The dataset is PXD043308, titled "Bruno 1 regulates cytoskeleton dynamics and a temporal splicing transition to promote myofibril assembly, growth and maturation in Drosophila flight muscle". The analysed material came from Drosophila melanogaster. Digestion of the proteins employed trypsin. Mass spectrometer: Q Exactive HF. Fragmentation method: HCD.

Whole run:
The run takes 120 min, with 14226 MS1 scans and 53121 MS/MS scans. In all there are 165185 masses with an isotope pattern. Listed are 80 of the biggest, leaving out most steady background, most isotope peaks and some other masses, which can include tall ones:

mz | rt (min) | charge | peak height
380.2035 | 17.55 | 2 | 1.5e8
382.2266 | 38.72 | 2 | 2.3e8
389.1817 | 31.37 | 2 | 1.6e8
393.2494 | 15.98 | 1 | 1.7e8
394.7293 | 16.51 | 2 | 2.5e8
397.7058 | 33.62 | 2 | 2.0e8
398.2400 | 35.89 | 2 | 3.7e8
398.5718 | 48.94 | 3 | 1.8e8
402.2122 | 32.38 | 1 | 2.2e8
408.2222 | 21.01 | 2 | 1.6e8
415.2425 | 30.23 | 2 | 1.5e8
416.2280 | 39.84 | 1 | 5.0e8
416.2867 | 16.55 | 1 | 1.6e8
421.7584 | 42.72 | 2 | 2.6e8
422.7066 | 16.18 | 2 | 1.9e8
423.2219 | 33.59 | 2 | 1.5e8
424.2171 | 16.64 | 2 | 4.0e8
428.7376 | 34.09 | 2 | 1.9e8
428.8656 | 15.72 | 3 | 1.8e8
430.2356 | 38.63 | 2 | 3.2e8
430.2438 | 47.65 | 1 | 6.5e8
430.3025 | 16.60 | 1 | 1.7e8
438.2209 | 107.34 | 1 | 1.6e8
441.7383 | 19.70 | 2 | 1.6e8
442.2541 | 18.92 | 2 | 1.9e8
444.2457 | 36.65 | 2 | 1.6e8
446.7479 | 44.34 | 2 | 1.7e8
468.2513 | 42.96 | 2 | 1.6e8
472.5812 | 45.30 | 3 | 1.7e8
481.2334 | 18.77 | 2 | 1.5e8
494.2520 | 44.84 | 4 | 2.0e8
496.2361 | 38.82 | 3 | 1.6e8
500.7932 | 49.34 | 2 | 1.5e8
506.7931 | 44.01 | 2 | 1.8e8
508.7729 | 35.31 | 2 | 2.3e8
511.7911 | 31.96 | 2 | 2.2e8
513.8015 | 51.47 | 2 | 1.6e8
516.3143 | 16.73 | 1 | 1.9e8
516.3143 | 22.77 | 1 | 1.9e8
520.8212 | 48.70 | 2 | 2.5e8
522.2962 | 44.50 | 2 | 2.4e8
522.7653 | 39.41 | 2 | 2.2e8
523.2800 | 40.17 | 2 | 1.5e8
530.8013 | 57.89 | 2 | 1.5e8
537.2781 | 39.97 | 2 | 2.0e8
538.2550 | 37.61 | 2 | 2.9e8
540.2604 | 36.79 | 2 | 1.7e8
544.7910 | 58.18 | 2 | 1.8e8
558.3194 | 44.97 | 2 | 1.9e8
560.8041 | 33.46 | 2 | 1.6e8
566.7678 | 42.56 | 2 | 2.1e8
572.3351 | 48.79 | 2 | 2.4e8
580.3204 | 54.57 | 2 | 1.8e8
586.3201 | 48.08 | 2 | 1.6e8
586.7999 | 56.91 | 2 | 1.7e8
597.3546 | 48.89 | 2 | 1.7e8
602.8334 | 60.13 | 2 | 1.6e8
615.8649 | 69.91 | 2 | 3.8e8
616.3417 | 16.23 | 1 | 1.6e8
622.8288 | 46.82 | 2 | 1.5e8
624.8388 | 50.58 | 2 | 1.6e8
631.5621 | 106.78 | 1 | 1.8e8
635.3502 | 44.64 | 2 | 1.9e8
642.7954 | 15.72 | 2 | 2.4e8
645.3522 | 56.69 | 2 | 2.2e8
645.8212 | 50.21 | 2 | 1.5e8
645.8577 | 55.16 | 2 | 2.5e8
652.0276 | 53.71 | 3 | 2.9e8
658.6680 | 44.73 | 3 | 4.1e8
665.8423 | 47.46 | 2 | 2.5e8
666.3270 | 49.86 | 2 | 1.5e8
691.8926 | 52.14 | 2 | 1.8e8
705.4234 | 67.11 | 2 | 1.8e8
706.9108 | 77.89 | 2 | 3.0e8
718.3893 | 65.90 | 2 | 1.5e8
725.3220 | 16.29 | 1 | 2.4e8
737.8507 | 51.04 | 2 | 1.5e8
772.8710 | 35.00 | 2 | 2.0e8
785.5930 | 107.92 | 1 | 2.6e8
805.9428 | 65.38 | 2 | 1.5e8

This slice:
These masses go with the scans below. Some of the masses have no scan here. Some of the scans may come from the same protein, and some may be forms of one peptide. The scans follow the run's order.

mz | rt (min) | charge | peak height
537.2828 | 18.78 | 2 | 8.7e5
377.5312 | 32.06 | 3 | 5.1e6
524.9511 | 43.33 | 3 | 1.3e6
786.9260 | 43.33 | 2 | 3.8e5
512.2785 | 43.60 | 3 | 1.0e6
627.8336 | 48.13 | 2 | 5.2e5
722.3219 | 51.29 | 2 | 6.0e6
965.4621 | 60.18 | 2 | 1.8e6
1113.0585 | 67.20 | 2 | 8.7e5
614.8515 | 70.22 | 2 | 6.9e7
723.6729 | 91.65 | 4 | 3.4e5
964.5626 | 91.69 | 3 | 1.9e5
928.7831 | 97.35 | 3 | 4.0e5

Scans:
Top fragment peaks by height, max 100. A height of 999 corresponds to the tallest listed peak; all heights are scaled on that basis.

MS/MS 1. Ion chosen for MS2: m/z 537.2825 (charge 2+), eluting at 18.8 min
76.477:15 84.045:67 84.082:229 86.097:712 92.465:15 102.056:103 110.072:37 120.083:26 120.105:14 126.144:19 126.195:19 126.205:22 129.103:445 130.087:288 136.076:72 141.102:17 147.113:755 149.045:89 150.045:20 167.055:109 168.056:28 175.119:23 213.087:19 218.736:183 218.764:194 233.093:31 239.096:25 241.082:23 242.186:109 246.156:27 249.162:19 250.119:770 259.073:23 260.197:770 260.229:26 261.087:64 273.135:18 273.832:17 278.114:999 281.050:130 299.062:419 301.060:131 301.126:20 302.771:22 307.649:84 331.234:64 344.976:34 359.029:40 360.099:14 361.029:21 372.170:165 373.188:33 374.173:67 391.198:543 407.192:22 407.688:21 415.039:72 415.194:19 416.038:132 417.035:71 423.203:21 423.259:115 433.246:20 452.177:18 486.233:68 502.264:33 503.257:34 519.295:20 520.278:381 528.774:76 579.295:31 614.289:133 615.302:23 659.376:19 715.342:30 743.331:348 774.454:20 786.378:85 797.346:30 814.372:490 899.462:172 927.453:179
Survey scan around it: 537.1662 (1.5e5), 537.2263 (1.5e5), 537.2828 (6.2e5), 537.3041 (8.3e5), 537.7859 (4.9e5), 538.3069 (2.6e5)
Best candidate: REEAQEAIK
Probability correct: 0.99
Other contenders: n/a
Fragment matches: 84.045 = E-H2O immonium | 84.082 = K-NH3 immonium | 86.097 = L/I immonium | 102.056 = E immonium | 129.103 = y1-H2O | 130.087 = y1-NH3 | 147.113 = y1 | 242.186 = y2-H2O | 260.197 = y2 | 307.649 = b5 2+ | 331.234 = y3 | 372.170 = b6 2+ | 407.688 = b7 2+ | 415.194 = b3 | 486.233 = b4 | 528.774 = prec-NH3 2+ | 614.289 = b5 | 659.376 = y6 | 715.342 = a6 | 743.331 = b6 | 786.378 = a7 | 797.346 = b7-NH3 | 814.372 = b7 | 899.462 = a8 | 927.453 = b8

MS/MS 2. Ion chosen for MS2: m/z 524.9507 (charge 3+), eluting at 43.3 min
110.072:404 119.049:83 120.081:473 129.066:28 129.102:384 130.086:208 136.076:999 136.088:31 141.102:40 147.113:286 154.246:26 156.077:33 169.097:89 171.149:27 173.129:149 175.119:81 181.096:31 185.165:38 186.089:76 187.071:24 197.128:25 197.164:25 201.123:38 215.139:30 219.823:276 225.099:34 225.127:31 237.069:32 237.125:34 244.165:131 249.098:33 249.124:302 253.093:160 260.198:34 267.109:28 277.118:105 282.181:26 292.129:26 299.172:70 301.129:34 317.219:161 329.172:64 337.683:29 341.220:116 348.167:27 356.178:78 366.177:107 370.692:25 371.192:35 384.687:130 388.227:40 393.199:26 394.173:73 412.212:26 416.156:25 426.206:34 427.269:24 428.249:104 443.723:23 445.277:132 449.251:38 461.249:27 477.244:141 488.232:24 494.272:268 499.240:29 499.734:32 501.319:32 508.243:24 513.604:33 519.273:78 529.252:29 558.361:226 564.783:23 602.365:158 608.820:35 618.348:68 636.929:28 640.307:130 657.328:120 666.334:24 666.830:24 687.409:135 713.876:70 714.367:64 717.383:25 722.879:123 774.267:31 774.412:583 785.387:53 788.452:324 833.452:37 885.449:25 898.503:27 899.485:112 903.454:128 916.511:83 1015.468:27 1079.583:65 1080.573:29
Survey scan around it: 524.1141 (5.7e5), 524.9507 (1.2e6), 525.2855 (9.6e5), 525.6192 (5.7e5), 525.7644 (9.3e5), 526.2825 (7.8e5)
Best candidate: KLDHYQTEIQGLK
Probability correct: 0.99
Other contenders: n/a
Fragment matches: 110.072 = H immonium | 129.102 = y1-H2O | 130.086 = y1-NH3 | 136.076 = Y immonium | 147.113 = y1 | 186.089 = QG internal | 225.099 = DH-CO internal | 253.093 = DH internal | 260.198 = y2 | 292.129 = YQ internal | 299.172 = IQG internal | 301.129 = HY internal | 317.219 = y3 | 329.172 = b5 2+ | 366.177 = LDH internal | 371.192 = EIQ internal | 384.687 = b6-NH3 2+ | 393.199 = b6 2+ | 416.156 = DHY internal | 427.269 = y4-H2O | 428.249 = y4-NH3 | 443.723 = b7 2+ | 445.277 = y4 | 477.244 = b4-NH3 | 494.272 = b4 | 499.240 = b8-H2O 2+ | 499.734 = b8-NH3 2+ | 508.243 = b8 2+ | 519.273 = prec-NH3 3+ | 558.361 = y5 | 564.783 = b9 2+ | 608.820 = y10 2+ | 640.307 = b5-NH3 | 657.328 = b5 | 666.334 = y11 2+ | 666.830 = y11 2+ isotope | 687.409 = y6 | 713.876 = b12 2+ | 714.367 = y12-NH3 2+ | 722.879 = y12 2+ | 785.387 = b6 | 788.452 = y7 | 898.503 = y8-H2O | 899.485 = y8-NH3 | 916.511 = y8 | 1015.468 = b8 | 1079.583 = y9

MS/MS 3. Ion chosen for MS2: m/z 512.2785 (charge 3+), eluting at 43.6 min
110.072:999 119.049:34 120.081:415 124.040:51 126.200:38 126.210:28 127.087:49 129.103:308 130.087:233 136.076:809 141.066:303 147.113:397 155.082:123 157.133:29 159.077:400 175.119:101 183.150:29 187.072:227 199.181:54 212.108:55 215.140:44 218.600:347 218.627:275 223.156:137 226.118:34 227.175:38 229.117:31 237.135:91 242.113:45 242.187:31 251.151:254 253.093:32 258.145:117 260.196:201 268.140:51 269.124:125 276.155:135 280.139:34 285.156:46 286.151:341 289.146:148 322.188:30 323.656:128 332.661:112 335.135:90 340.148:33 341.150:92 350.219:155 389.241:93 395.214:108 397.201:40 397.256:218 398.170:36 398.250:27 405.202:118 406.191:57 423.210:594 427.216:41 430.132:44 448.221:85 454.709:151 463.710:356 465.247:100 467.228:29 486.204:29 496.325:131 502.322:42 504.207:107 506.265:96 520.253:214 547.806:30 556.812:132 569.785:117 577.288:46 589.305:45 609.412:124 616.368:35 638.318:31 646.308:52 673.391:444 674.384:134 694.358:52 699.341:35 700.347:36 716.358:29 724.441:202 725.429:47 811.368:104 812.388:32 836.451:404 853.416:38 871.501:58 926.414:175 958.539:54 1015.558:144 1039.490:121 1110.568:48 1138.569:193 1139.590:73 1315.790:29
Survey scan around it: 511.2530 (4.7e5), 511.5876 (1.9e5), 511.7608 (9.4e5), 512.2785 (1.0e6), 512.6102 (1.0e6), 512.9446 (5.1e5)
Best candidate: ERHPGSFDIVHIK
Probability correct: 0.99
Other contenders: n/a
Fragment matches: 110.072 = H immonium | 120.081 = F immonium | 127.087 = PG-CO internal | 129.103 = y1-H2O | 130.087 = y1-NH3 | 147.113 = y1 | 155.082 = PG internal | 212.108 = b3 2+ | 223.156 = HI-CO internal | 229.117 = DI internal | 237.135 = VH internal | 242.113 = PGS internal | 242.187 = y2-H2O | 251.151 = HI internal | 260.196 = y2 | 268.140 = b2-H2O | 269.124 = b2-NH3 | 280.139 = b5-H2O 2+ | 286.151 = b2 | 289.146 = b5 2+ | 323.656 = b6-H2O 2+ | 332.661 = b6 2+ | 350.219 = IVH internal | 395.214 = a3 | 397.256 = y3 | 405.202 = b3-H2O | 406.191 = b7 2+ | 423.210 = b3 | 454.709 = b8-H2O 2+ | 463.710 = b8 2+ | 465.247 = DIVH internal | 496.325 = y4 | 504.207 = PGSFD internal | 506.265 = prec-H2O 3+ | 520.253 = b4 | 547.806 = y10-H2O 2+ | 556.812 = y10 2+ | 569.785 = b10 2+ | 577.288 = b5 | 609.412 = y5 | 638.318 = b11 2+ | 646.308 = b6-H2O | 724.441 = y6 | 871.501 = y7 | 926.414 = b8 | 958.539 = y8 | 1015.558 = y9 | 1039.490 = b9 | 1110.568 = a10 | 1138.569 = b10
Likely co-fragmented peptide: GEYGNLIEK, charge 2, m/z 511.76; its peaks: 187.072 = b2 | 276.155 = y2 | 389.241 = y3 | 502.322 = y4 | 616.368 = y5 | 673.391 = y6 | 836.451 = y7

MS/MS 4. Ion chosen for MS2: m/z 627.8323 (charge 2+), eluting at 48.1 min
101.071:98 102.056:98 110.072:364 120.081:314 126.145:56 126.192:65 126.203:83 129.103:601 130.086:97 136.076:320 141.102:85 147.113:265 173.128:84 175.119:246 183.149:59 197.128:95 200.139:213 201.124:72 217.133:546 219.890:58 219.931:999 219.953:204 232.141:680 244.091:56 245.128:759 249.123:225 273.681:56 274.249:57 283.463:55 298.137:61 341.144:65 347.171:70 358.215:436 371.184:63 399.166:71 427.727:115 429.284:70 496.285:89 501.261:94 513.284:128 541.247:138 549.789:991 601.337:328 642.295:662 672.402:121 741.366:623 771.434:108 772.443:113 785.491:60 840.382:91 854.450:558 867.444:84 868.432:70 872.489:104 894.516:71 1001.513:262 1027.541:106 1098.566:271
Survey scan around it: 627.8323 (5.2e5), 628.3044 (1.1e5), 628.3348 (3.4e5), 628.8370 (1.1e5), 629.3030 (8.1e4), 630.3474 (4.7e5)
Best candidate: GVPFLVTH[+57.0215]DGR
Probability correct: 0.75
Other contenders: n/a
Fragment matches: 110.072 = H immonium | 120.081 = F immonium | 129.103 = a2 | 173.128 = VT-CO internal | 175.119 = y1 | 197.128 = VP internal | 201.124 = VT internal | 217.133 = PF-CO internal | 232.141 = y2 | 245.128 = PF internal | 347.171 = y3 | 358.215 = PFL internal | 371.184 = y6 2+ | 427.727 = y7 2+ | 501.261 = y8 2+ | 541.247 = y4 | 549.789 = y9 2+ | 642.295 = y5 | 741.366 = y6 | 854.450 = y7 | 1001.513 = y8 | 1098.566 = y9

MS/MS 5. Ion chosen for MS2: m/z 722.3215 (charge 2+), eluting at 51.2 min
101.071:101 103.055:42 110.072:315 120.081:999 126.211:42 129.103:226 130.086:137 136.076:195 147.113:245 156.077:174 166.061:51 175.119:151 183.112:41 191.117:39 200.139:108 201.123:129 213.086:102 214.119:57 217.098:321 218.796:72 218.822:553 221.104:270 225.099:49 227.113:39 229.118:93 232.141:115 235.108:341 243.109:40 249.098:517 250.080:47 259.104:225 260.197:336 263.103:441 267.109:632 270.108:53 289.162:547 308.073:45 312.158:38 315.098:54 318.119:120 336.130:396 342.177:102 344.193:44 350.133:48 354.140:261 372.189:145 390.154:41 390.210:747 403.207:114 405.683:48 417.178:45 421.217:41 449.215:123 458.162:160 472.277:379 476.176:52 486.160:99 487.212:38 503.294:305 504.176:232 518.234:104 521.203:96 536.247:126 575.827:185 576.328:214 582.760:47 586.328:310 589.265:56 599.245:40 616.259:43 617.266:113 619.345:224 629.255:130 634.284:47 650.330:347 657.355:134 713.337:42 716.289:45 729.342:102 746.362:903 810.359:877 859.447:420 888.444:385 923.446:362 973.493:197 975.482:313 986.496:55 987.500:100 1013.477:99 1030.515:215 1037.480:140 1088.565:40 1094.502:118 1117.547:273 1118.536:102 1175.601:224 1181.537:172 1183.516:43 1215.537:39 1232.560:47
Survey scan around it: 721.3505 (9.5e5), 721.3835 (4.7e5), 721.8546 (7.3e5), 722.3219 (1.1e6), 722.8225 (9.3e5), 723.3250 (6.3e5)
Best candidate: FDSGNLC[+57.0215]M[+15.9949]ITGGR
Probability correct: 0.99
Other contenders: n/a
Fragment matches: 120.081 = F immonium | 175.119 = y1 | 232.141 = y2 | 235.108 = a2 | 259.104 = SGN internal | 263.103 = b2 | 289.162 = y3 | 350.133 = b3 | 372.189 = SGNL internal | 390.210 = y4 | 405.683 = y7 2+ | 503.294 = y5 | 504.176 = b5-NH3 | 521.203 = b5 | 582.760 = y11-NH3 2+ | 586.328 = y6-CH4SO | 634.284 = b6 | 650.330 = y6 | 746.362 = y7-CH4SO | 810.359 = y7 | 859.447 = y8-CH4SO | 923.446 = y8 | 973.493 = y9-CH4SO | 1030.515 = y10-CH4SO | 1037.480 = y9 | 1094.502 = y10 | 1117.547 = y11-CH4SO | 1181.537 = y11

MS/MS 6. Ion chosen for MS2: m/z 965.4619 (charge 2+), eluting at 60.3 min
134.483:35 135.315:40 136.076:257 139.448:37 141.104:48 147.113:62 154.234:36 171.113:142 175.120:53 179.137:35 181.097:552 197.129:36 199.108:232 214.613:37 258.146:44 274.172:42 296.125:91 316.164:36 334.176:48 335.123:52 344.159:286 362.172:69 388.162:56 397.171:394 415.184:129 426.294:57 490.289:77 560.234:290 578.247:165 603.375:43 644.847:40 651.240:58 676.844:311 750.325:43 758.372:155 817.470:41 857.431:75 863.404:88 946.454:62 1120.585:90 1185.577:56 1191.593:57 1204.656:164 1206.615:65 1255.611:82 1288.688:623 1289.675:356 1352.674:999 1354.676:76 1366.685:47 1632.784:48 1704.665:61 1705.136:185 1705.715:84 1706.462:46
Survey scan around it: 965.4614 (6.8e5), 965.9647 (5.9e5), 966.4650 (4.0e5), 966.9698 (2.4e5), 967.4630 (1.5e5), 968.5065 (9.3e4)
Best candidate: TDPTYPAGYM[+15.9949]DVITLEK
Probability correct: 0.99
Other contenders: n/a
Fragment matches: 136.076 = Y immonium | 147.113 = y1 | 171.113 = PT-CO internal | 181.097 = PT-H2O internal | 199.108 = PT internal | 258.146 = y2-H2O | 296.125 = b3-H2O | 344.159 = PTY-H2O internal | 362.172 = PTY internal | 397.171 = b4-H2O | 415.184 = b4 | 490.289 = y4 | 560.234 = b5-H2O | 578.247 = b5 | 603.375 = y5 | 644.847 = y12-CH4SO 2+ | 676.844 = y12 2+ | 758.372 = y13 2+ | 817.470 = y7 | 857.431 = y15 2+ | 1120.585 = y10-CH4SO | 1288.688 = y12-CH4SO | 1352.674 = y12

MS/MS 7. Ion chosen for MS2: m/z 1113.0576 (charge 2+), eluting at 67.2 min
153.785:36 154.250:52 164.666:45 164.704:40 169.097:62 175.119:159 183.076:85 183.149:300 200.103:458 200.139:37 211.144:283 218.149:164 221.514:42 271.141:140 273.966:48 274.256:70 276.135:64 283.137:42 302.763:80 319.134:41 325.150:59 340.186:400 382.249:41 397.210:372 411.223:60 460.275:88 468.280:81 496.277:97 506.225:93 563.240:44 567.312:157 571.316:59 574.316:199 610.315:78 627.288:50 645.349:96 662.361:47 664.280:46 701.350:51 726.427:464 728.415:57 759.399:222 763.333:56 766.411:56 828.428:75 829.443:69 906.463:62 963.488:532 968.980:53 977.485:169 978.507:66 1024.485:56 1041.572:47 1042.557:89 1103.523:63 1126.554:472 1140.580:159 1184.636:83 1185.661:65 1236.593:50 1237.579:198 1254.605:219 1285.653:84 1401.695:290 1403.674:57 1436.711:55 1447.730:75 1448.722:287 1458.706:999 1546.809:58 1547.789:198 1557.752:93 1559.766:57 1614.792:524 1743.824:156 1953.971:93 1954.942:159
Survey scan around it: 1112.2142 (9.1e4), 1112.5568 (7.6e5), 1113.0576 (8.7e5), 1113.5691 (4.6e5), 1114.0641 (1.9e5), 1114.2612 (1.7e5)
Best candidate: AQAPLEGVGFQYGFNANELAK isolated at M+1
Probability correct: 0.99
Other contenders: n/a
Fragment matches: 169.097 = AP internal | 183.076 = b2-NH3 | 183.149 = PL-CO internal | 200.103 = b2 | 200.139 = y2-H2O | 211.144 = PL internal | 218.149 = y2 | 271.141 = b3 | 276.135 = FQ internal | 340.186 = PLE internal | 397.210 = PLEG internal | 411.223 = APLE internal | 460.275 = y4 | 496.277 = PLEGV internal | 574.316 = y5 | 610.315 = b6 | 645.349 = y6 | 701.350 = y12 2+ | 759.399 = y7 | 766.411 = b8 | 906.463 = y8 | 963.488 = y9 | 968.980 = y18-NH3 2+ | 977.485 = y18 2+ | 1126.554 = y10 | 1236.593 = y11-H2O | 1237.579 = y11-NH3 | 1254.605 = y11 | 1401.695 = y12 | 1458.706 = y13 | 1557.752 = y14 | 1614.792 = y15 | 1743.824 = y16 | 1953.971 = y18

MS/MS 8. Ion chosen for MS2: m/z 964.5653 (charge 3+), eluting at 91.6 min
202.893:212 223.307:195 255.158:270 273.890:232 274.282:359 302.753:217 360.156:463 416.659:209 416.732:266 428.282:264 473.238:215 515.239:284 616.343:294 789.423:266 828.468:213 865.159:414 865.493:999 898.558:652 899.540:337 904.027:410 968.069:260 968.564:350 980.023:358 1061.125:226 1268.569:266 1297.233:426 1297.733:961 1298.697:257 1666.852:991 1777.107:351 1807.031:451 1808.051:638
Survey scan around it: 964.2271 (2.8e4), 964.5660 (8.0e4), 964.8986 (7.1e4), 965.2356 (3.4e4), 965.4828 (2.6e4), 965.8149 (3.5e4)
Best candidate: AILPFDISVKPEVIEDLIGQLSRPLK isolated at M+1
Probability correct: 0.60
Other contenders: n/a
Fragment matches: 865.159 = y23 3+ | 865.493 = y23 3+ isotope | 898.558 = y8 | 904.027 = y16 2+ | 968.069 = y17 2+ | 968.564 = y17 2+ isotope | 1061.125 = y19 2+ | 1297.233 = y23 2+ | 1297.733 = y23 2+ isotope | 1807.031 = y16

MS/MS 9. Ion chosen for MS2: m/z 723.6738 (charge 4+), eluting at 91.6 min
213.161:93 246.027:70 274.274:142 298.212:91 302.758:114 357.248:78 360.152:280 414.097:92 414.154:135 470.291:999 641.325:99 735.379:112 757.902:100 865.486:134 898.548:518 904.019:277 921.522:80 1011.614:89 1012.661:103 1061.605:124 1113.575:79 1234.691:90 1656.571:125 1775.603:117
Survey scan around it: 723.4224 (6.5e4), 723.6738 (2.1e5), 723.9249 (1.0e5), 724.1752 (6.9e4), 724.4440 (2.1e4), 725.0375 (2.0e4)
Best candidate: AILPFDISVKPEVIEDLIGQLSRPLK isolated at M+1
Probability correct: 0.60
Other contenders: n/a
Fragment matches: 298.212 = b3 | 357.248 = y3 | 360.152 = PFD internal | 898.548 = y8 | 904.019 = y16 2+ | 1011.614 = y9

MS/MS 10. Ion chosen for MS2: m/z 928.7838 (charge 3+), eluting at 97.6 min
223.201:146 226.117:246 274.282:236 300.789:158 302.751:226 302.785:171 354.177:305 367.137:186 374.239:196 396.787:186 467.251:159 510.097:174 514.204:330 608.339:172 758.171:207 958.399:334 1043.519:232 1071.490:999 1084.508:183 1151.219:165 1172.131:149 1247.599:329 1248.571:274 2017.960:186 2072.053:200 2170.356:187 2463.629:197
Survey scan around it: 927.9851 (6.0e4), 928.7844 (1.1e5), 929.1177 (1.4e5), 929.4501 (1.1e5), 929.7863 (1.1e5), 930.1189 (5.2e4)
Best candidate: DGGHFPAFELPQQLYDDFVSFVQK
Probability correct: 0.90
Other contenders: n/a
Fragment matches: 226.117 = PQ internal | 354.177 = PQQ internal | 367.137 = b4 | 374.239 = y3 | 514.204 = b5 | 608.339 = y5 | 958.399 = b9 | 1043.519 = y17-NH3 2+ | 1071.490 = b10 | 1247.599 = y10

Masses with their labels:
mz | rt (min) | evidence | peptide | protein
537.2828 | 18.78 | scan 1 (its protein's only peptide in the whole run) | REEAQEAIK | ssx (rests on one peptide)
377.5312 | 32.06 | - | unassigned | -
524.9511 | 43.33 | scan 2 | KLDHYQTEIQGLK | Jheh2
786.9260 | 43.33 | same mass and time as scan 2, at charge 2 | KLDHYQTEIQGLK | Jheh2
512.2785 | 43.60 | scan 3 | ERHPGSFDIVHIK | RpS4
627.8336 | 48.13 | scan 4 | GVPFLVTH[+57.0215]DGR (uncertain) | RpS4, if the peptide is right
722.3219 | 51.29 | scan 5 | FDSGNLC[+57.0215]M[+15.9949]ITGGR | RpS4
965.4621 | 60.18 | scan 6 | TDPTYPAGYM[+15.9949]DVITLEK | RpS4
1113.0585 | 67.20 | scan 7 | AQAPLEGVGFQYGFNANELAK isolated at M+1 | Jheh2
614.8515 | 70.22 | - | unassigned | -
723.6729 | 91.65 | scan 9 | AILPFDISVKPEVIEDLIGQLSRPLK isolated at M+1 (uncertain) | Jheh2, if the peptide is right
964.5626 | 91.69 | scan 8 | AILPFDISVKPEVIEDLIGQLSRPLK isolated at M+1 (uncertain) | Jheh2, if the peptide is right
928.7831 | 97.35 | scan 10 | DGGHFPAFELPQQLYDDFVSFVQK | Jheh2

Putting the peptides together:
- Scans 2, 7 and 10: 3 peptides of Epoxide hydrolase (Jheh2, Q7KB18). These scans cover residues 81-101, 123-135 and 436-459 of its 463 residues. Scans 8 and 9 may belong here too.
- Scans 3, 5 and 6: 3 peptides of Small ribosomal subunit protein eS4 (RpS4, P41042). These scans cover residues 78-94, 175-187 and 199-211 of its 261 residues. Scan 4 may belong here too.